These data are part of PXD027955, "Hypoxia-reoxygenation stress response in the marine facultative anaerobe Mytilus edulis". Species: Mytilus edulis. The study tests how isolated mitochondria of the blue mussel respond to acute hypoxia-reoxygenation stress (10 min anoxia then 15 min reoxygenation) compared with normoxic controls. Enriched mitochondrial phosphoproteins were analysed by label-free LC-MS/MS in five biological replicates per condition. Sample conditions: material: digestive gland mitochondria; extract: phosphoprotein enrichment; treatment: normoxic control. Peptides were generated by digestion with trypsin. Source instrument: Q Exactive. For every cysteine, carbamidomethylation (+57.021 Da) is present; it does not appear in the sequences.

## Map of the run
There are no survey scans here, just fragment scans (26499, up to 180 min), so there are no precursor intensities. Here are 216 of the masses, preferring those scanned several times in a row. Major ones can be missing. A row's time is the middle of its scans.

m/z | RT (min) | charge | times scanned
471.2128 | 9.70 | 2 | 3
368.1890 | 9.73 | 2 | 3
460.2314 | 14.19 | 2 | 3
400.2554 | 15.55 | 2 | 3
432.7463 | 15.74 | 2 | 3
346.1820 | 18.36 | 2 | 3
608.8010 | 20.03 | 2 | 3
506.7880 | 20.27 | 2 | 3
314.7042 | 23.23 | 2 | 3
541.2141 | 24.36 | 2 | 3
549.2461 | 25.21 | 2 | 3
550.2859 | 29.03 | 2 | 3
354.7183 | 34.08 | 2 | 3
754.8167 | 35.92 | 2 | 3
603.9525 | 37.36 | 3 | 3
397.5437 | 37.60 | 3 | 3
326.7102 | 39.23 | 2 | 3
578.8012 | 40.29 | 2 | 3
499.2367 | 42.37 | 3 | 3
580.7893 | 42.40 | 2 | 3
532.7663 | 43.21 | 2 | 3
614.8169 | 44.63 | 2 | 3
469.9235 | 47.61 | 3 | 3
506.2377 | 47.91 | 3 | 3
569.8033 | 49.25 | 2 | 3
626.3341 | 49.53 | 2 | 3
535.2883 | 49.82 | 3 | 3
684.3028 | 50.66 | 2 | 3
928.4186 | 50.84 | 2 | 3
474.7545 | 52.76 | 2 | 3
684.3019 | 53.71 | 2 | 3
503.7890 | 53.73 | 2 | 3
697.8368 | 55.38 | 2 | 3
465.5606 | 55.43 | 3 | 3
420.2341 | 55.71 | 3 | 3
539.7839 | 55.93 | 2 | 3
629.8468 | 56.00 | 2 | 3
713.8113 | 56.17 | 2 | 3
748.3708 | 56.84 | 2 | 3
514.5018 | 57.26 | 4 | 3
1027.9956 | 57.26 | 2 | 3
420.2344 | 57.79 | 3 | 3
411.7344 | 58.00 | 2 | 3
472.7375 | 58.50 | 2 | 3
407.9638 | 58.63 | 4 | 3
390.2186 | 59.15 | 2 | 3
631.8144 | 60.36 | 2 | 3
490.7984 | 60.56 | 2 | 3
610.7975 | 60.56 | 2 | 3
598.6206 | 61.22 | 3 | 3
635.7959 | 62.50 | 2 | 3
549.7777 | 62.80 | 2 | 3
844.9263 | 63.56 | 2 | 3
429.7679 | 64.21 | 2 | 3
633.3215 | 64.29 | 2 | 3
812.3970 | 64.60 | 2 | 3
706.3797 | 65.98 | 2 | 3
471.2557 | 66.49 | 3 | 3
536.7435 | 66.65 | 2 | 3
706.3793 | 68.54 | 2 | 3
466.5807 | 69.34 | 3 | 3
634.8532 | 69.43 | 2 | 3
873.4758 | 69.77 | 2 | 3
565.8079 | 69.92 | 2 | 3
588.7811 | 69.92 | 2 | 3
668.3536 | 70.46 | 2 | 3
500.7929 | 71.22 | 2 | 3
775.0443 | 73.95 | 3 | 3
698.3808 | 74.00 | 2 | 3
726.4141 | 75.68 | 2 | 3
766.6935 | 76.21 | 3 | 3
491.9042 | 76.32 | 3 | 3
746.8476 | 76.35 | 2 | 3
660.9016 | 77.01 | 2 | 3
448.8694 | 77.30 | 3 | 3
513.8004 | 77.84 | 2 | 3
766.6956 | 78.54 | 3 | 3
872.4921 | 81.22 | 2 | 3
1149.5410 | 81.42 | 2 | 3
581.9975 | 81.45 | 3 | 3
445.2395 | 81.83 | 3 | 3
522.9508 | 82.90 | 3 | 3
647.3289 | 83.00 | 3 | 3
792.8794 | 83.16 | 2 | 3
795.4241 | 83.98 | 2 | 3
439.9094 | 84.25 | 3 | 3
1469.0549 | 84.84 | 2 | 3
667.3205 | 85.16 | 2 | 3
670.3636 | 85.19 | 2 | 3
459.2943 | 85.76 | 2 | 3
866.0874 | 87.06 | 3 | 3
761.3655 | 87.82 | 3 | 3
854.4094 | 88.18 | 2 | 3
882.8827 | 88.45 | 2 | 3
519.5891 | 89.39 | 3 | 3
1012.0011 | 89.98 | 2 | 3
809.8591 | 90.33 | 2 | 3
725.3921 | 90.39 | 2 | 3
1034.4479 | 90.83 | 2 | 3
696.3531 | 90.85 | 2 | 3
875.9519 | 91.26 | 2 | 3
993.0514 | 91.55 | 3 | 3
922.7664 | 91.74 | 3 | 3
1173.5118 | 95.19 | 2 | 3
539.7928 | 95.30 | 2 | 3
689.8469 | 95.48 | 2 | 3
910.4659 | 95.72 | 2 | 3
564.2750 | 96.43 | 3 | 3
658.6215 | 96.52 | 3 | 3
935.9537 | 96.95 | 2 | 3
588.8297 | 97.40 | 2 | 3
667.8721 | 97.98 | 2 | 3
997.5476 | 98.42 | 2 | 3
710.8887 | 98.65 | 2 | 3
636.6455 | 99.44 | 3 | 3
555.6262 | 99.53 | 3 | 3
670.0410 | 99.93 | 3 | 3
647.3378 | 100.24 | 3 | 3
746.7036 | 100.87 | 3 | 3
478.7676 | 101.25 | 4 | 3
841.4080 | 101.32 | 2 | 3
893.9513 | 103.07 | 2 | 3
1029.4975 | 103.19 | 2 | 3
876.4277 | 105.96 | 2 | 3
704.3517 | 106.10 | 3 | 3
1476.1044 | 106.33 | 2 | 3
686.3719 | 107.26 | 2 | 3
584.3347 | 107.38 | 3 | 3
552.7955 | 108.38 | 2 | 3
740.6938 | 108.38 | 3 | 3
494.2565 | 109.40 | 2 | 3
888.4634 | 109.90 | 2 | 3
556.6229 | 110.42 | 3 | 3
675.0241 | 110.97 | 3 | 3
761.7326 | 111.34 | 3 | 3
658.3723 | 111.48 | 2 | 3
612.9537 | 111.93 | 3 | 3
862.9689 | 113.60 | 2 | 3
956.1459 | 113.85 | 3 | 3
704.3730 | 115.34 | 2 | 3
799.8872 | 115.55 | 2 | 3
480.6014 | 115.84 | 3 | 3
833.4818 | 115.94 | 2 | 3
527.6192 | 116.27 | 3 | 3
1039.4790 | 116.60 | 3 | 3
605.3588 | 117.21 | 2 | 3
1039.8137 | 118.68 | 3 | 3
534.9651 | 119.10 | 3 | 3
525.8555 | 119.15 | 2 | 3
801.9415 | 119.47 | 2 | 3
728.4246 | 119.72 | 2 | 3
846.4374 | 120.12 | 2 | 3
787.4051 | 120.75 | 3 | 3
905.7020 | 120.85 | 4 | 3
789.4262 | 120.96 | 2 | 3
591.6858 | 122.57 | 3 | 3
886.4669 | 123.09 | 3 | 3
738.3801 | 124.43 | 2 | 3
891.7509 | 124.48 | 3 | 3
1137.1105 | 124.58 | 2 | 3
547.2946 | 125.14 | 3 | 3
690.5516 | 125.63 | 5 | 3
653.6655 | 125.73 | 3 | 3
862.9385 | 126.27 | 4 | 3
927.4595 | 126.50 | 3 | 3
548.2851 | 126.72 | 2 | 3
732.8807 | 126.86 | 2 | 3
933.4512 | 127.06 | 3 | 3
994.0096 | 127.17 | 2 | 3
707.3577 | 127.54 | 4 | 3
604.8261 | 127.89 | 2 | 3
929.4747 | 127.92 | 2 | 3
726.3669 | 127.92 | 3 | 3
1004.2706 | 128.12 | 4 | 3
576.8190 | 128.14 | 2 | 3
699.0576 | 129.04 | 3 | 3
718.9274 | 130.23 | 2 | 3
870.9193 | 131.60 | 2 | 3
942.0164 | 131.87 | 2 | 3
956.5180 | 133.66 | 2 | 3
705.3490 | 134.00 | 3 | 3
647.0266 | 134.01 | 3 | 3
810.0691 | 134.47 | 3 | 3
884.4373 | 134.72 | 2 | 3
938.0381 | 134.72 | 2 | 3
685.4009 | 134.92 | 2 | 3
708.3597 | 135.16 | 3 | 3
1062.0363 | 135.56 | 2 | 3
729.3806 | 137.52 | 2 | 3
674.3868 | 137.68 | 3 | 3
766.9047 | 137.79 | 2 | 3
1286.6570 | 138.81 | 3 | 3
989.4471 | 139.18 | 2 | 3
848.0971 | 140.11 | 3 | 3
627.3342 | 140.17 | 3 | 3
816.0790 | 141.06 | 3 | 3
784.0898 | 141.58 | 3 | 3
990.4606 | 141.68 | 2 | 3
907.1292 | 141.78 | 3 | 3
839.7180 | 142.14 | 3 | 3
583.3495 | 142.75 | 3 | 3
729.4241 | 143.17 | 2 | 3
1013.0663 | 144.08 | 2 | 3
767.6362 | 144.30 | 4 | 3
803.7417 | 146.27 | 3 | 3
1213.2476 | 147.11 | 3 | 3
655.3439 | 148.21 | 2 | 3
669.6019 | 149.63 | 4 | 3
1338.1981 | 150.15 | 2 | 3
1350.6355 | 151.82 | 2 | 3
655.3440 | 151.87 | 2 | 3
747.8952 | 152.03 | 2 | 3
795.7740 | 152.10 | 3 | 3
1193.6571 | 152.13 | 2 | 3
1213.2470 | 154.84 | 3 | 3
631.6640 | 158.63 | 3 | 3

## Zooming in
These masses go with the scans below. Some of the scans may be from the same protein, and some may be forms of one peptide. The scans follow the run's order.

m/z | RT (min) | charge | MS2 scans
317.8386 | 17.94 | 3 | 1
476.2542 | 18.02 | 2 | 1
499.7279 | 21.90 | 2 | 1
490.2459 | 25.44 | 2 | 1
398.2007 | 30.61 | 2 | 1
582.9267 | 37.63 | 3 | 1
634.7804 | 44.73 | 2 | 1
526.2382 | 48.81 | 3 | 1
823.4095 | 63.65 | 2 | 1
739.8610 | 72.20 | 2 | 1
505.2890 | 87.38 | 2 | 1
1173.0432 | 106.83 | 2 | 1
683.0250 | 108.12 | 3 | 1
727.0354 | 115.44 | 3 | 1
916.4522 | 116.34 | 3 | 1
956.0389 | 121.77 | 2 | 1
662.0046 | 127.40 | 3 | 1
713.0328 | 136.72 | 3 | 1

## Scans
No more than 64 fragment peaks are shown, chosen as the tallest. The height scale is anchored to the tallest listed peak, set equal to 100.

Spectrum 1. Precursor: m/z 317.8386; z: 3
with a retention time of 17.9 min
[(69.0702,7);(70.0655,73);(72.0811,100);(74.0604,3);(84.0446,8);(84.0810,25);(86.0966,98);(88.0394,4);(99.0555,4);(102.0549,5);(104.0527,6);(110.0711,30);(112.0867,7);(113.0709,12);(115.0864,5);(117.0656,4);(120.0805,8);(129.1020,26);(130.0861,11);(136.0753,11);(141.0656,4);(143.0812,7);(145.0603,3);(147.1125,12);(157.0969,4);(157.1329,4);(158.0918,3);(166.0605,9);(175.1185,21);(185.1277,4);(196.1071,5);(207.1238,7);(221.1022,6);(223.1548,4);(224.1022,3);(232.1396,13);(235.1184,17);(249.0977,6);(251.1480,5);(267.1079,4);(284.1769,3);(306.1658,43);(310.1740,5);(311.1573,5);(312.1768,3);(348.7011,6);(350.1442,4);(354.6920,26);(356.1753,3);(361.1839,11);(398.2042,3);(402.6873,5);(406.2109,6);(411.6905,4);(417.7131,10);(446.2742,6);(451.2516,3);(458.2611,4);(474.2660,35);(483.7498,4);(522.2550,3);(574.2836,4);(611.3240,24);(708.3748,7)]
Best match: VGSPHLEGR
Confidence: 99%
Peak assignments: 70.0655 = imm. P | 72.0811 = imm. V | 84.0446 = imm. E-H2O | 86.0966 = imm. L/I | 102.0549 = imm. E | 110.0711 = imm. H | 112.0867 = imm. R-NH3 | 117.0656 = internal GS-CO | 129.1020 = a2 | 145.0603 = internal GS | 157.0969 = b2 | 158.0918 = y1-NH3 | 175.1185 = y1 | 207.1238 = internal PH-CO | 223.1548 = internal HL-CO | 232.1396 = y2 | 235.1184 = internal PH | 251.1480 = internal HL | 306.1658 = y5^2 | 354.6920 = y6^2 | 361.1839 = y3 | 398.2042 = y7^2 | 417.7131 = y8-H2O^2 | 474.2660 = y4 | 611.3240 = y5 | 708.3748 = y6

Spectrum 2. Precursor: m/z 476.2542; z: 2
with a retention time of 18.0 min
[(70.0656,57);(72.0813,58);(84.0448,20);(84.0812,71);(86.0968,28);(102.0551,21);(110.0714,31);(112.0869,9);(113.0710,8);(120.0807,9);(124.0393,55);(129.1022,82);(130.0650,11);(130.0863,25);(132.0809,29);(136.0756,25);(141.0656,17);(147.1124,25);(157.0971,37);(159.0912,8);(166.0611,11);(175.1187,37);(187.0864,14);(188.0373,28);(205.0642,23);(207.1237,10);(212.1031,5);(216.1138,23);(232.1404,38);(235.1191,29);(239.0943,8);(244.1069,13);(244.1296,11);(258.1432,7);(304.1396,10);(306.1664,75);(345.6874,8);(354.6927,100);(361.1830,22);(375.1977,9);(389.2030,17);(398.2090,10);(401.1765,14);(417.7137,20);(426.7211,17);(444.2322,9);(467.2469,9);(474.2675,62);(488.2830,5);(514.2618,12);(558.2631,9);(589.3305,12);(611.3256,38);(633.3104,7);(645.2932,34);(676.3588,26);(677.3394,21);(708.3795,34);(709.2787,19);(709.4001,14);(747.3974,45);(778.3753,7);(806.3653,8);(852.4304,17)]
The same neutral mass as scan 1, in a different charge state and at about the same time. Shared peaks include scan 1's y2, y3, y4, y5, y5^2, y6, y6^2 and y7^2.
Best match: VGSPHLEGR
Confidence: 99%
Peak assignments: 70.0656 = imm. P | 72.0813 = imm. V | 84.0448 = imm. E-H2O | 86.0968 = imm. L/I | 102.0551 = imm. E | 110.0714 = imm. H | 112.0869 = imm. R-NH3 | 129.1022 = a2 | 157.0971 = b2 | 175.1187 = y1 | 207.1237 = internal PH-CO | 232.1404 = y2 | 235.1191 = internal PH | 244.1296 = b3 | 306.1664 = y5^2 | 345.6874 = y6-H2O^2 | 354.6927 = y6^2 | 361.1830 = y3 | 398.2090 = y7^2 | 417.7137 = y8-H2O^2 | 426.7211 = y8^2 | 467.2469 = parent-H2O^2 | 474.2675 = y4 | 611.3256 = y5 | 708.3795 = y6 | 852.4304 = y8

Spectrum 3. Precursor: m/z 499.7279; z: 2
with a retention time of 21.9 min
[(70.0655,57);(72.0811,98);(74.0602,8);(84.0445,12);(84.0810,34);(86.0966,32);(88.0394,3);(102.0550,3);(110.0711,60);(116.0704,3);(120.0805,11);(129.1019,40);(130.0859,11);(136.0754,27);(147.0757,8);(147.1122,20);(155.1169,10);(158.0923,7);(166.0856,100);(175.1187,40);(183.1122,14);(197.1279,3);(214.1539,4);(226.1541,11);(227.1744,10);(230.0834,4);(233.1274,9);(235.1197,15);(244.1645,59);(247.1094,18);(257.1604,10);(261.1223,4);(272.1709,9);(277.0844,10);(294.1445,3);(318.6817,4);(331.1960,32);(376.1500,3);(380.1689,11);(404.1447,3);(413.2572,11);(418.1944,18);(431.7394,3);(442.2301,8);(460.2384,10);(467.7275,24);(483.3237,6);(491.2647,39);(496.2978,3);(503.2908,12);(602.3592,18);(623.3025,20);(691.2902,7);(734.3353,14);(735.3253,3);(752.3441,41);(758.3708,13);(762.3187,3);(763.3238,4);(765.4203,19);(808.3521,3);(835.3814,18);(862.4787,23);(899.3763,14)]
Best match: VM[Oxidation]EYESPK
Confidence: 99%
Peak assignments: 70.0655 = imm. P | 72.0811 = imm. V | 84.0445 = imm. E-H2O | 84.0810 = imm. K-NH3 | 102.0550 = imm. E | 129.1019 = y1-H2O | 130.0859 = y1-NH3 | 136.0754 = imm. Y | 147.1122 = y1 | 183.1122 = b2-CH4SO | 226.1541 = y2-H2O | 244.1645 = y2 | 247.1094 = b2 | 331.1960 = y3 | 376.1500 = b3 | 442.2301 = y4-H2O | 460.2384 = y4 | 467.7275 = parent-CH4SO^2 | 623.3025 = y5 | 691.2902 = b6-CH4SO | 734.3353 = y6-H2O | 752.3441 = y6 | 835.3814 = y7-CH4SO | 899.3763 = y7
Probably co-isolated: HPYVAAVSR/2 at m/z 500.27, with 175.1187 = y1 | 235.1197 = b2 | 503.2908 = y5 | 602.3592 = y6 | 765.4203 = y7 | 862.4787 = y8

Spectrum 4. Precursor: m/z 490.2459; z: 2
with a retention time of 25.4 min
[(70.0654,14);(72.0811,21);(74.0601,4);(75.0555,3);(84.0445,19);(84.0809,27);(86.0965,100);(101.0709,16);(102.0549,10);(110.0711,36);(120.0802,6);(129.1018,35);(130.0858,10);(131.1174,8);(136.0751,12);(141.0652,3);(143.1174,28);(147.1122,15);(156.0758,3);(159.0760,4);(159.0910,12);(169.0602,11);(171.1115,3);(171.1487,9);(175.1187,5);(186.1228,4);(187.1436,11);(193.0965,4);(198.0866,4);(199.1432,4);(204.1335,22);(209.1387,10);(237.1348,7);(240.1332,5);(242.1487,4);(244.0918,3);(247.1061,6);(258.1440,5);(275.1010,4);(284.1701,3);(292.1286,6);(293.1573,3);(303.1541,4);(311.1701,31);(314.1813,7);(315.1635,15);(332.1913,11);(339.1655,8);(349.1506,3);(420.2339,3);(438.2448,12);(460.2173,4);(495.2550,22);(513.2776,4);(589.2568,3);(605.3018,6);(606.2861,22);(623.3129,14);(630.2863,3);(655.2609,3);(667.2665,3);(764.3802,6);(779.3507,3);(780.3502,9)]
Best match: EGGIQYQGK
Confidence: 99%
Peak assignments: 84.0445 = imm. E-H2O | 84.0809 = imm. K-NH3 | 86.0965 = imm. L/I | 101.0709 = imm. Q | 102.0549 = a1 | 129.1018 = y1-H2O | 130.0858 = y1-NH3 | 136.0751 = imm. Y | 147.1122 = y1 | 159.0760 = a2 | 169.0602 = b2-H2O | 186.1228 = y2-H2O | 204.1335 = y2 | 244.0918 = b3 | 314.1813 = y3-H2O | 315.1635 = y3-NH3 | 332.1913 = y3 | 339.1655 = b4-H2O | 349.1506 = internal YQG | 495.2550 = y4 | 606.2861 = y5-NH3 | 623.3129 = y5 | 630.2863 = b6-H2O

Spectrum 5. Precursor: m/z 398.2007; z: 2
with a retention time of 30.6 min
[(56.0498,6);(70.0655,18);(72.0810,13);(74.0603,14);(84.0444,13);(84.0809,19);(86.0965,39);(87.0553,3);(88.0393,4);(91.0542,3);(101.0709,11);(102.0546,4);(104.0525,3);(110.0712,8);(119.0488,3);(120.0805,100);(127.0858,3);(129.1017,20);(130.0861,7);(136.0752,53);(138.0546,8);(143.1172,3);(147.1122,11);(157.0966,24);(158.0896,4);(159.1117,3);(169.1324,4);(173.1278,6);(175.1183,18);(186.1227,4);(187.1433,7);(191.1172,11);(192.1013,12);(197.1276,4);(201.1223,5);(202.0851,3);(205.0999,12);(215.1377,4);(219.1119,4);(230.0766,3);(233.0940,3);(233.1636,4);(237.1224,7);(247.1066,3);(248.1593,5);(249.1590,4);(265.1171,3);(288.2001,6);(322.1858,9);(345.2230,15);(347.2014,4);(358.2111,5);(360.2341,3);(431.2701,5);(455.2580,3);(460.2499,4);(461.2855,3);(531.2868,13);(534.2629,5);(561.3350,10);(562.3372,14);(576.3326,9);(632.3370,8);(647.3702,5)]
Best match: YTADGLR
Confidence: 90%
Peak assignments: 74.0603 = imm. T | 86.0965 = imm. L/I | 88.0393 = imm. D | 136.0752 = imm. Y | 158.0896 = y1-NH3 | 175.1183 = y1 | 237.1224 = a2 | 247.1066 = b2-H2O | 265.1171 = b2 | 288.2001 = y2 | 345.2230 = y3 | 460.2499 = y4 | 531.2868 = y5 | 632.3370 = y6

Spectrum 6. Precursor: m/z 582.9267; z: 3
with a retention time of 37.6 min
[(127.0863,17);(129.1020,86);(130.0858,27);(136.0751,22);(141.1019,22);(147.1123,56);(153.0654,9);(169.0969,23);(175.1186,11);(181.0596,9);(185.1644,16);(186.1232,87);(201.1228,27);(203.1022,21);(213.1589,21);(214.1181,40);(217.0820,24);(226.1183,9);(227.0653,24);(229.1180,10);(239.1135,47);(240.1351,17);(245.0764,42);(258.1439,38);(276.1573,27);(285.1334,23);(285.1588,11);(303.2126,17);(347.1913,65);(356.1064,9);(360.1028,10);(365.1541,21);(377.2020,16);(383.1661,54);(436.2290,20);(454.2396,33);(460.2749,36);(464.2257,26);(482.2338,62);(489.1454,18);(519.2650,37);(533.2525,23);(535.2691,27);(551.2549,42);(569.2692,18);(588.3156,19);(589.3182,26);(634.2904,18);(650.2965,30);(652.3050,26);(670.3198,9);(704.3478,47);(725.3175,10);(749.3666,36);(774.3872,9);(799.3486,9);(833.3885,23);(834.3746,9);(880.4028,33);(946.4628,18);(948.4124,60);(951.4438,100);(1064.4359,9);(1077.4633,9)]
Best match: HTSGVSTEDEDEIAEK
Confidence: 99%
Peak assignments: 129.1020 = y1-H2O | 130.0858 = y1-NH3 | 147.1123 = y1 | 217.0820 = internal ED-CO | 227.0653 = internal ED-H2O | 239.1135 = b2 | 245.0764 = internal ED | 258.1439 = y2-H2O | 276.1573 = y2 | 285.1334 = b6^2 | 347.1913 = y3 | 360.1028 = internal DED | 365.1541 = b4-H2O | 383.1661 = b4 | 454.2396 = a5 | 460.2749 = y4 | 464.2257 = b5-H2O | 482.2338 = b5 | 489.1454 = internal EDED | 551.2549 = b6-H2O | 569.2692 = b6 | 589.3182 = y5 | 652.3050 = b7-H2O | 670.3198 = b7 | 704.3478 = y6 | 799.3486 = b8 | 833.3885 = y7 | 948.4124 = y8 | 1077.4633 = y9

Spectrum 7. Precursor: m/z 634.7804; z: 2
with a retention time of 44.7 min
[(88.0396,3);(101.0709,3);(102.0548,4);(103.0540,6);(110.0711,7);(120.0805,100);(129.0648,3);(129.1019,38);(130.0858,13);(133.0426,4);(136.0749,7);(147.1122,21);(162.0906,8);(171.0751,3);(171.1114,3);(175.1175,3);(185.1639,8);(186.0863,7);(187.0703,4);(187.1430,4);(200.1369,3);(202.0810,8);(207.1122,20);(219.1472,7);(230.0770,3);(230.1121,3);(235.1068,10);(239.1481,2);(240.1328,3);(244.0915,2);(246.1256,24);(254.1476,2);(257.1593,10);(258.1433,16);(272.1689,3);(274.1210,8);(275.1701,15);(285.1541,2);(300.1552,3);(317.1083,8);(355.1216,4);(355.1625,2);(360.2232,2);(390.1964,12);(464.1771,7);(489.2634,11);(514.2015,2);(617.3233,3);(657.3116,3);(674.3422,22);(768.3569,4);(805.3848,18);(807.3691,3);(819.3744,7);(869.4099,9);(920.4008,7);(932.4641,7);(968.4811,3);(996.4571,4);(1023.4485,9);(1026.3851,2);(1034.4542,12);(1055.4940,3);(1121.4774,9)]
Best match: FSNDMGQVDQK
Confidence: 99%
Peak assignments: 88.0396 = imm. D | 101.0709 = imm. Q | 120.0805 = imm. F | 129.1019 = y1-H2O | 130.0858 = y1-NH3 | 147.1122 = y1 | 186.0863 = internal GQ | 202.0810 = internal SN | 207.1122 = a2 | 230.0770 = internal ND | 235.1068 = b2 | 244.0915 = internal DQ | 257.1593 = y2-H2O | 258.1433 = y2-NH3 | 275.1701 = y2 | 285.1541 = internal GQV | 317.1083 = internal SND | 390.1964 = y3 | 464.1771 = b4 | 489.2634 = y4 | 617.3233 = y5 | 657.3116 = y6-NH3 | 674.3422 = y6 | 805.3848 = y7 | 920.4008 = y8 | 1034.4542 = y9 | 1121.4774 = y10

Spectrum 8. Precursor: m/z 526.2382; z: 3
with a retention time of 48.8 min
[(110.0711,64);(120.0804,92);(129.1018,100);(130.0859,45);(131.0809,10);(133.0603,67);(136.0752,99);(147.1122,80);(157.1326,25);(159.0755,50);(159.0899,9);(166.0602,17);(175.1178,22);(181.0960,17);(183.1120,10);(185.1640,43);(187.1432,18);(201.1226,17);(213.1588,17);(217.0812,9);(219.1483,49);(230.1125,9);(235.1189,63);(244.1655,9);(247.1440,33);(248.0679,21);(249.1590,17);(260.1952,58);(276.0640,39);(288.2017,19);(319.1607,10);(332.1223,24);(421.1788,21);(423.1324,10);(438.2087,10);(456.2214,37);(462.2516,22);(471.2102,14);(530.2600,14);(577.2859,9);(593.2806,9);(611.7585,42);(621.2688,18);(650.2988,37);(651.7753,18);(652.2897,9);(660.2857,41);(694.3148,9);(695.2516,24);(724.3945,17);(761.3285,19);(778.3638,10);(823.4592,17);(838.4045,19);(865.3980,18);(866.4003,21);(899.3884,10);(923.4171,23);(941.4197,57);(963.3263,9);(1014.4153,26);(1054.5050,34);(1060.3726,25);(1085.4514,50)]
Best match: TGVPHADCNYSDLK
Confidence: 99%
Peak assignments: 110.0711 = imm. H | 129.1018 = y1-H2O | 130.0859 = y1-NH3 | 131.0809 = a2 | 136.0752 = imm. Y | 147.1122 = y1 | 159.0755 = b2 | 260.1952 = y2 | 421.1788 = internal PHAD | 462.2516 = y4 | 611.7585 = y10^2 | 651.7753 = y11-NH3^2 | 660.2857 = y11^2 | 695.2516 = internal PHADCN | 899.3884 = y7 | 1014.4153 = y8 | 1085.4514 = y9
Probably co-isolated: DCFVIYQGHHGDK/3 at m/z 525.91, with 276.0640 = b2 | 319.1607 = y3 | 423.1324 = b3 | 456.2214 = y4 | 593.2806 = y5 | 650.2988 = y6 | 941.4197 = y8 | 1054.5050 = y9

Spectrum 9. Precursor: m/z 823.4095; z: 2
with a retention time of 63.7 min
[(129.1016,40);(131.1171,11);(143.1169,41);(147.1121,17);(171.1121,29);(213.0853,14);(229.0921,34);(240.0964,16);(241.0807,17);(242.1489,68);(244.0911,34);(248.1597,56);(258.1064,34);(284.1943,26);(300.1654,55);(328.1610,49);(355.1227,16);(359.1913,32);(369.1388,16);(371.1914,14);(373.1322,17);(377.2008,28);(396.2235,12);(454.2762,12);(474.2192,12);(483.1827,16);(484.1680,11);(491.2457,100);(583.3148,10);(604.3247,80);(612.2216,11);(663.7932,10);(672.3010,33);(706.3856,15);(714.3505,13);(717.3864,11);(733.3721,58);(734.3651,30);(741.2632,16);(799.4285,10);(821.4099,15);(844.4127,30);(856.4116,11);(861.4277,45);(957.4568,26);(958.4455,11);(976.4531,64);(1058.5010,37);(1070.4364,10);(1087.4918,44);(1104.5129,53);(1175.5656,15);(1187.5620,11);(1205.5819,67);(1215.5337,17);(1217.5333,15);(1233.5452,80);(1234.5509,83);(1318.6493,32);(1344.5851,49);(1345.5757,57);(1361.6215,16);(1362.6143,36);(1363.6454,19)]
Best match: GGNVIFTTGTDEHGLK
Confidence: 99%
Peak assignments: 129.1016 = y1-H2O | 147.1121 = y1 | 229.0921 = b3 | 300.1654 = a4 | 328.1610 = b4 | 454.2762 = y4 | 583.3148 = y5 | 856.4116 = y8 | 957.4568 = y9 | 1058.5010 = y10 | 1187.5620 = y11-H2O | 1205.5819 = y11 | 1318.6493 = y12
Probably co-isolated: GLIQEQDQELNETK/2 at m/z 822.91, with 171.1121 = b2 | 248.1597 = y2 | 284.1943 = b3 | 377.2008 = y3 | 491.2457 = y4 | 604.3247 = y5 | 733.3721 = y6 | 861.4277 = y7 | 976.4531 = y8 | 1104.5129 = y9 | 1233.5452 = y10

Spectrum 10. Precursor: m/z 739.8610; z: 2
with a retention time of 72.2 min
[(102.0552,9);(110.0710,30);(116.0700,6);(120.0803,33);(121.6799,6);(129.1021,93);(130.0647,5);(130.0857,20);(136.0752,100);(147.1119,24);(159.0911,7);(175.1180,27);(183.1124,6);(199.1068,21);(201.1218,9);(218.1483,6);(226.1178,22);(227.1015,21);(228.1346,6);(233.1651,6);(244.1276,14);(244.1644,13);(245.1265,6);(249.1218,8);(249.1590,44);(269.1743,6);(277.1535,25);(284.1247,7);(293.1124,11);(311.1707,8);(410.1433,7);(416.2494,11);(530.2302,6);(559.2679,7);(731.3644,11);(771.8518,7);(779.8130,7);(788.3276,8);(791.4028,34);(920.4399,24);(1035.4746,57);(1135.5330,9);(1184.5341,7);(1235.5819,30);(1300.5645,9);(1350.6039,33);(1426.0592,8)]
Best match: KDTVDETIECLR
Confidence: 99%
Peak assignments: 102.0552 = imm. E | 175.1180 = y1 | 226.1178 = b2-H2O | 227.1015 = b2-NH3 | 244.1276 = b2 | 559.2679 = b5 | 791.4028 = y6 | 920.4399 = y7 | 1035.4746 = y8 | 1235.5819 = y10 | 1350.6039 = y11

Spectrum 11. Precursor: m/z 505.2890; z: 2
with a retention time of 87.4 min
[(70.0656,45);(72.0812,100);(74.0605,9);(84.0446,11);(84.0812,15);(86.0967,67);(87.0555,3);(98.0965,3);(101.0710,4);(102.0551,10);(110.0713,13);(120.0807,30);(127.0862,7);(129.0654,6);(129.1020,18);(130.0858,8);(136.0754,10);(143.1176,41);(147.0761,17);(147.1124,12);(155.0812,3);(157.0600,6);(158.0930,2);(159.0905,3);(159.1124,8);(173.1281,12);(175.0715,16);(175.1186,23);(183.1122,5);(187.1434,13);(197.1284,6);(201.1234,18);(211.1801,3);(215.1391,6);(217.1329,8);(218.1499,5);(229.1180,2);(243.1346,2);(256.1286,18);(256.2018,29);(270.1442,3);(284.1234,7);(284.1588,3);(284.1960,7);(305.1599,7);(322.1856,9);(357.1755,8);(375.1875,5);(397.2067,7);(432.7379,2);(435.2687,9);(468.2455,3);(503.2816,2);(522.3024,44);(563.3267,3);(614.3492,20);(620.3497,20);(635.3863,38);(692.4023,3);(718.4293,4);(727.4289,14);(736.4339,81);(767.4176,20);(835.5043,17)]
Best match: SSVTLSLFR
Confidence: 99%
Peak assignments: 72.0812 = imm. V | 74.0605 = imm. T | 86.0967 = imm. L/I | 120.0807 = imm. F | 147.0761 = a2 | 157.0600 = b2-H2O | 158.0930 = y1-NH3 | 173.1281 = internal VT-CO | 175.0715 = b2 | 175.1186 = y1 | 183.1122 = internal VT-H2O | 187.1434 = internal TL-CO | 197.1284 = internal TL-H2O | 201.1234 = internal VT | 215.1391 = internal TL | 256.1286 = b3-H2O | 305.1599 = y2-NH3 | 322.1856 = y2 | 357.1755 = b4-H2O | 375.1875 = b4 | 435.2687 = y3 | 522.3024 = y4 | 635.3863 = y5 | 718.4293 = y6-H2O | 736.4339 = y6 | 835.5043 = y7

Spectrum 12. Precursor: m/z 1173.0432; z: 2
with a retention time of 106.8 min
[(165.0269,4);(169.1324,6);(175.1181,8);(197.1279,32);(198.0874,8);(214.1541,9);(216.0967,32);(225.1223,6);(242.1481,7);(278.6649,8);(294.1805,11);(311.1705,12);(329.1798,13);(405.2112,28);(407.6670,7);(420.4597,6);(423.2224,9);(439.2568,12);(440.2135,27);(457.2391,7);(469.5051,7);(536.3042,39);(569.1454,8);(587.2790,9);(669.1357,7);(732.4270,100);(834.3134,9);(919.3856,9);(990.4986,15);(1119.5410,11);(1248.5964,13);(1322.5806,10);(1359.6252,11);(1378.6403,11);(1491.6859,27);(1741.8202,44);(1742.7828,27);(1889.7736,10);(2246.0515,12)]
Best match: QLSQFSYNEEEEEPVIEFK
Confidence: 99%
Peak assignments: 169.1324 = internal PV-CO | 197.1279 = internal PV | 198.0874 = internal SQ-H2O | 214.1541 = a2 | 216.0967 = internal SQ | 225.1223 = b2-NH3 | 242.1481 = b2 | 294.1805 = y2 | 311.1705 = b3-H2O | 329.1798 = b3 | 405.2112 = y3-H2O | 423.2224 = y3 | 439.2568 = internal EPVI | 440.2135 = b4-NH3 | 457.2391 = b4 | 536.3042 = y4 | 587.2790 = b5-NH3 | 732.4270 = y6 | 990.4986 = y8 | 1119.5410 = y9 | 1248.5964 = y10 | 1359.6252 = y11-H2O | 1491.6859 = y12

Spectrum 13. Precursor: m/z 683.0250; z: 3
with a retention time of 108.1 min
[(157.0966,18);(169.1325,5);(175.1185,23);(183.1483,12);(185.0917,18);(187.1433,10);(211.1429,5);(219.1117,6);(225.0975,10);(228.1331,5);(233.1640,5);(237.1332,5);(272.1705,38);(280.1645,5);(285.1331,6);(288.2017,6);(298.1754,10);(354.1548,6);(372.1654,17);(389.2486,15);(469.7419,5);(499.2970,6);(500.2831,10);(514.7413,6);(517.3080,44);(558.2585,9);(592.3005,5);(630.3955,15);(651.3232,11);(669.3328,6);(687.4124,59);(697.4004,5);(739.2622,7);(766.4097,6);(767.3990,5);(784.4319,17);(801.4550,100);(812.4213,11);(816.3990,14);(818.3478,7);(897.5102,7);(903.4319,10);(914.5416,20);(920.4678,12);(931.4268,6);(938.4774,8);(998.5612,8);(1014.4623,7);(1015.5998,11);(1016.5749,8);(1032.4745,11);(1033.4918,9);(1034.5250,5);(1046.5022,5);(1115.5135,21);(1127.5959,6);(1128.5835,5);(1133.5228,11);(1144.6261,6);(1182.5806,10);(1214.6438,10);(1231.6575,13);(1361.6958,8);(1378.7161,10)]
Best match: SPIFSHFSETLNGLQTIR
Confidence: 99%
Peak assignments: 157.0966 = a2 | 175.1185 = y1 | 183.1483 = internal PI-CO | 185.0917 = b2 | 211.1429 = internal PI | 225.0975 = internal SH | 228.1331 = internal LN | 280.1645 = b3-H2O | 285.1331 = internal HF | 288.2017 = y2 | 298.1754 = b3 | 354.1548 = internal FSH-H2O | 372.1654 = internal FSH | 389.2486 = y3 | 499.2970 = y4-H2O | 500.2831 = y4-NH3 | 517.3080 = y4 | 558.2585 = b10-H2O^2 | 630.3955 = y5 | 651.3232 = b6-H2O | 669.3328 = b6 | 687.4124 = y6 | 784.4319 = y7-NH3 | 801.4550 = y7 | 816.3990 = b7 | 897.5102 = y8-NH3 | 903.4319 = b8 | 914.5416 = y8 | 998.5612 = y9-NH3 | 1014.4623 = b9-H2O | 1032.4745 = b9 | 1115.5135 = b10-H2O | 1127.5959 = y10-NH3 | 1133.5228 = b10 | 1144.6261 = y10 | 1214.6438 = y11-NH3 | 1231.6575 = y11 | 1361.6958 = y12-NH3 | 1378.7161 = y12

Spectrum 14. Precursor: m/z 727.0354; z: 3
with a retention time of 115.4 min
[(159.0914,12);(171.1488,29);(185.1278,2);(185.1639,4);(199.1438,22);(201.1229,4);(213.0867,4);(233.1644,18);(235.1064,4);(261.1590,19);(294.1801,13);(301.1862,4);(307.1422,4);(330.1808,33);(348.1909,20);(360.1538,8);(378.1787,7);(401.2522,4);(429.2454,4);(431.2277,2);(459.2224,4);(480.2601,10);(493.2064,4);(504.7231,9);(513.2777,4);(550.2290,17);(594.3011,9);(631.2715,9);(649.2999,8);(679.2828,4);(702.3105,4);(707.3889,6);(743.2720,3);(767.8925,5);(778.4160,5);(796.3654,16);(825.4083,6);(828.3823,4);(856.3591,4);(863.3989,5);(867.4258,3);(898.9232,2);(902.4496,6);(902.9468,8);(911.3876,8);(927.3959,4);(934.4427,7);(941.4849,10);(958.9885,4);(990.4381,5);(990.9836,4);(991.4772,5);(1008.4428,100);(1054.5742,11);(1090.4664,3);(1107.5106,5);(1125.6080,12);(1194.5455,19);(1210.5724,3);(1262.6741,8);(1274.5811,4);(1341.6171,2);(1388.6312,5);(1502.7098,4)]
Best match: VVIAM[Oxidation]DGSQHALYALNWFK
Confidence: 99%
Peak assignments: 159.0914 = imm. W | 171.1488 = a2 | 199.1438 = b2 | 294.1801 = y2 | 480.2601 = y3 | 594.3011 = y4 | 707.3889 = y5 | 767.8925 = y13^2 | 778.4160 = y6 | 825.4083 = y14^2 | 898.9232 = y15^2 | 934.4427 = y16^2 | 941.4849 = y7 | 958.9885 = y17-CH4SO^2 | 990.9836 = y17^2 | 991.4772 = y17^2 isotope | 1054.5742 = y8 | 1125.6080 = y9 | 1262.6741 = y10
Probably co-isolated: IFSVPDFVGDACK/2 at m/z 727.85, with 261.1590 = b2 | 307.1422 = y2 | 348.1909 = b3 | 378.1787 = y3 | 493.2064 = y4 | 550.2290 = y5 | 649.2999 = y6 | 796.3654 = y7 | 911.3876 = y8 | 1008.4428 = y9 | 1107.5106 = y10 | 1194.5455 = y11 | 1341.6171 = y12

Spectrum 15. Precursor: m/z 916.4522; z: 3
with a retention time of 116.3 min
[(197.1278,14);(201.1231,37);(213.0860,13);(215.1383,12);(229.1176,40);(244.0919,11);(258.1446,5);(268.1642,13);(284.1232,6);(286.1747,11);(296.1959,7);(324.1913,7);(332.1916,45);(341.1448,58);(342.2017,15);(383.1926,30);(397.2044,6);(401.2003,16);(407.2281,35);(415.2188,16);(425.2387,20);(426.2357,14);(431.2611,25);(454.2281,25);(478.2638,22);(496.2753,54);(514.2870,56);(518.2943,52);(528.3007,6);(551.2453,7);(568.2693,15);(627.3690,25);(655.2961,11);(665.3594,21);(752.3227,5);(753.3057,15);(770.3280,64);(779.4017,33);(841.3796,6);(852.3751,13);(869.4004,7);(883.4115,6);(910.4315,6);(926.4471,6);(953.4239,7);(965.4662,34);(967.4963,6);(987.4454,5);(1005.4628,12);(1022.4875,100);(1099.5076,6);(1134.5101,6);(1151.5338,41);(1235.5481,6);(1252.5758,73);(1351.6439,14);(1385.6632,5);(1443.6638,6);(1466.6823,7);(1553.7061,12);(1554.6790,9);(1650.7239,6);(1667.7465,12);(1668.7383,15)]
Best match: EVITALPDQLNSDVTEGGENFSVGQK
Confidence: 99%
Peak assignments: 197.1278 = internal IT-H2O | 201.1231 = a2 | 213.0860 = internal PD | 215.1383 = internal IT | 229.1176 = b2 | 244.0919 = internal DQ | 258.1446 = y2-NH3 | 268.1642 = internal ITA-H2O | 286.1747 = internal ITA | 324.1913 = b3-H2O | 332.1916 = y3 | 341.1448 = internal PDQ | 342.2017 = b3 | 397.2044 = internal ALPD | 425.2387 = b4-H2O | 431.2611 = y4 | 454.2281 = internal LPDQ | 496.2753 = b5-H2O | 514.2870 = b5 | 518.2943 = y5 | 568.2693 = internal PDQLN | 627.3690 = b6 | 665.3594 = y6 | 779.4017 = y7 | 965.4662 = y9 | 1005.4628 = y10-NH3 | 1022.4875 = y10 | 1134.5101 = y11-NH3 | 1151.5338 = y11 | 1235.5481 = y12-NH3 | 1252.5758 = y12 | 1351.6439 = y13 | 1466.6823 = y14 | 1553.7061 = y15 | 1650.7239 = y16-NH3 | 1667.7465 = y16 | 1668.7383 = y16 isotope

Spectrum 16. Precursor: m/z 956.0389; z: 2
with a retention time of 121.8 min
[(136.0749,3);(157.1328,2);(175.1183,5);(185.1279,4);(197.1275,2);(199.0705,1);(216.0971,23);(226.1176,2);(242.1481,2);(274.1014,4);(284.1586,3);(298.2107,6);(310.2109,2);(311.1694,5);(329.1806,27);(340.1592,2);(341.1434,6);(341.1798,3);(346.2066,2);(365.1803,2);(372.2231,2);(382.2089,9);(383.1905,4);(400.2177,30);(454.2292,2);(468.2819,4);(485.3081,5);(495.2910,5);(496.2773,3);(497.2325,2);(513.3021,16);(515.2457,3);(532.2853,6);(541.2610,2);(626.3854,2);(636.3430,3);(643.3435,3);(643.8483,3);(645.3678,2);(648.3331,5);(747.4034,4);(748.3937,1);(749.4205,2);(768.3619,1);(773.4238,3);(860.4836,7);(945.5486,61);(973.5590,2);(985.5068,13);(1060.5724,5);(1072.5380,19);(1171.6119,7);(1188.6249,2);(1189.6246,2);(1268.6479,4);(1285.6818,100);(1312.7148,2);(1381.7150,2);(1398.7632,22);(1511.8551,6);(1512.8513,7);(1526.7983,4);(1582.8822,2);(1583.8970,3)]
Best match: SQLAIIPQDPVLFAGSVR
Confidence: 99%
Peak assignments: 157.1328 = internal LA-CO | 175.1183 = y1 | 185.1279 = internal LA | 197.1275 = internal PV | 199.0705 = b2-NH3 | 216.0971 = b2 | 226.1176 = internal PQ | 242.1481 = internal QL | 298.2107 = internal LAI | 310.2109 = internal PVL | 311.1694 = b3-H2O | 329.1806 = b3 | 341.1434 = internal PQD | 372.2231 = a4 | 382.2089 = b4-H2O | 383.1905 = b4-NH3 | 400.2177 = b4 | 454.2292 = internal IPQD | 485.3081 = a5 | 495.2910 = b5-H2O | 496.2773 = b5-NH3 | 513.3021 = b5 | 626.3854 = b6 | 636.3430 = y6 | 643.3435 = y12^2 | 643.8483 = y12^2 isotope | 749.4205 = y7 | 945.5486 = y9 | 1060.5724 = y10 | 1171.6119 = y11-NH3 | 1188.6249 = y11 | 1189.6246 = y11 isotope | 1268.6479 = y12-NH3 | 1285.6818 = y12 | 1398.7632 = y13 | 1511.8551 = y14 | 1512.8513 = y14 isotope | 1582.8822 = y15 | 1583.8970 = y15 isotope

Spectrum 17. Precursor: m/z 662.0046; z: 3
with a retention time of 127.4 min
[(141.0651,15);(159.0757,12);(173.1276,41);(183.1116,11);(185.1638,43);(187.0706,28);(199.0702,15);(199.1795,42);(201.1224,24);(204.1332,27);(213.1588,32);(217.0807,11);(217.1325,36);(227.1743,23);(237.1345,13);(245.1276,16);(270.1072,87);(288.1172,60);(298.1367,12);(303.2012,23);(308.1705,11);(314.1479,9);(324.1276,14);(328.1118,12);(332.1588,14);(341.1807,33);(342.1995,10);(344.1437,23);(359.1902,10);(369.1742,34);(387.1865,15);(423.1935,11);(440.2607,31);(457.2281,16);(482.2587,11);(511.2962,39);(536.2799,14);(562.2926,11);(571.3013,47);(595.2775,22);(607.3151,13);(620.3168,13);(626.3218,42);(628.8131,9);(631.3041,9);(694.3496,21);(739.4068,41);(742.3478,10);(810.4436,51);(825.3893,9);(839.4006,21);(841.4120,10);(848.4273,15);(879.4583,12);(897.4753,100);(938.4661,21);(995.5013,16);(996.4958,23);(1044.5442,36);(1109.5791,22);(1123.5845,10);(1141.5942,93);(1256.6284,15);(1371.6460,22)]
Best match: ADTVLLDDPFSALDAHVGK
Confidence: 99%
Peak assignments: 159.0757 = a2 | 173.1276 = internal TV-CO | 183.1116 = internal TV-H2O | 185.1638 = internal VL-CO | 187.0706 = b2 | 199.0702 = internal DT-H2O | 199.1795 = internal LL-CO | 201.1224 = internal TV | 204.1332 = y2 | 213.1588 = internal VL | 217.0807 = internal DT | 217.1325 = internal PF-CO | 227.1743 = internal LL | 237.1345 = internal HV | 245.1276 = internal PF | 270.1072 = b3-H2O | 288.1172 = b3 | 303.2012 = y3 | 308.1705 = internal AHV | 314.1479 = internal PFS-H2O | 324.1276 = internal DAH | 328.1118 = internal DDP | 332.1588 = internal PFS | 342.1995 = internal LLD | 344.1437 = internal LDD | 359.1902 = a4 | 369.1742 = b4-H2O | 387.1865 = b4 | 423.1935 = internal DAHV | 440.2607 = y4 | 457.2281 = internal LLDD | 482.2587 = b5-H2O | 511.2962 = y5 | 562.2926 = y11-H2O^2 | 571.3013 = y11^2 | 626.3218 = y6 | 628.8131 = y12^2 | 631.3041 = internal PFSALD | 739.4068 = y7 | 810.4436 = y8 | 825.3893 = b8-H2O | 879.4583 = y9-H2O | 897.4753 = y9 | 1044.5442 = y10 | 1123.5845 = y11-H2O | 1141.5942 = y11 | 1256.6284 = y12 | 1371.6460 = y13

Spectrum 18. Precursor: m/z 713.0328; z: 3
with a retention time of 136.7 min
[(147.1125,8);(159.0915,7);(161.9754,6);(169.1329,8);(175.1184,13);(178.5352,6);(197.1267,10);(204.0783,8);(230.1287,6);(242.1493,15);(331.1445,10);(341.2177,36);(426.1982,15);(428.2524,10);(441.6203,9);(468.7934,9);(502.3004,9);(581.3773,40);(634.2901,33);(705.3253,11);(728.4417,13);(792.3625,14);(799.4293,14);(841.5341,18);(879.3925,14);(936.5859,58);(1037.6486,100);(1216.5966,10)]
Best match: no confident match

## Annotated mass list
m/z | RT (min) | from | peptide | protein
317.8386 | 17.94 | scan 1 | VGSPHLEGR | ABCC9 (A0A8S3VBW3)
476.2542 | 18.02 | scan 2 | VGSPHLEGR | ABCC9 (A0A8S3VBW3)
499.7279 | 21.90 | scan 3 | VM[Oxidation]EYESPK | ABCC9 (A0A8S3VBW3)
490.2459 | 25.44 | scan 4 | EGGIQYQGK | ABCC9 (A0A8S3VBW3)
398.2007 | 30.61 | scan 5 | YTADGLR | Methionine--tRNA ligase, mitochondrial (A0A8S3V6V6)
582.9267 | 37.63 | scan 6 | HTSGVSTEDEDEIAEK | ABCC9 (A0A8S3VBW3)
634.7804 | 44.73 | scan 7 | FSNDMGQVDQK | ABCC9 (A0A8S3VBW3)
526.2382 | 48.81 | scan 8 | TGVPHADCNYSDLK | Methionine--tRNA ligase, mitochondrial (A0A8S3V6V6)
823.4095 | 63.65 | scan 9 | GGNVIFTTGTDEHGLK | Methionine--tRNA ligase, mitochondrial (A0A8S3V6V6)
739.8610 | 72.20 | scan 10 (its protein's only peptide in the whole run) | KDTVDETIECLR | Carboxylic ester hydrolase (A0A8S3SWT0) (rests on one peptide)
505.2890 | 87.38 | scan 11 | SSVTLSLFR | ABCC9 (A0A8S3VBW3)
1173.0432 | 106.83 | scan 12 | QLSQFSYNEEEEEPVIEFK | ABCC9 (A0A8S3VBW3)
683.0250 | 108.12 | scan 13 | SPIFSHFSETLNGLQTIR | ABCC9 (A0A8S3VBW3)
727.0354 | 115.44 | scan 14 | VVIAM[Oxidation]DGSQHALYALNWFK | UspA domain-containing protein (A0A8S3R098)
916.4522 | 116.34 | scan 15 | EVITALPDQLNSDVTEGGENFSVGQK | ABCC9 (A0A8S3VBW3)
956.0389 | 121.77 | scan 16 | SQLAIIPQDPVLFAGSVR | ABCC9 (A0A8S3VBW3)
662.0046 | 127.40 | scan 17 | ADTVLLDDPFSALDAHVGK | ABCC9 (A0A8S3VBW3)
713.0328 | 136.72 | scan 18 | unknown | -

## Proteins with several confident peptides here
- Scans 1, 2, 3, 4, 6, 7, 11, 12, 13, 15, 16 and 17: 11 peptides of ABCC9 (MEDL_63828, A0A8S3VBW3). These scans cover residues 668-683, 838-856, 895-903, 945-953, 979-997, 1165-1175, 1238-1255, 1424-1432, 1458-1475, 1500-1525 and 1595-1602 of its 1622 residues.
- Scans 5, 8 and 9: 3 peptides of Methionine--tRNA ligase, mitochondrial (MEDL_61552, A0A8S3V6V6). These scans cover residues 67-82, 333-339 and 345-358 of its 541 residues.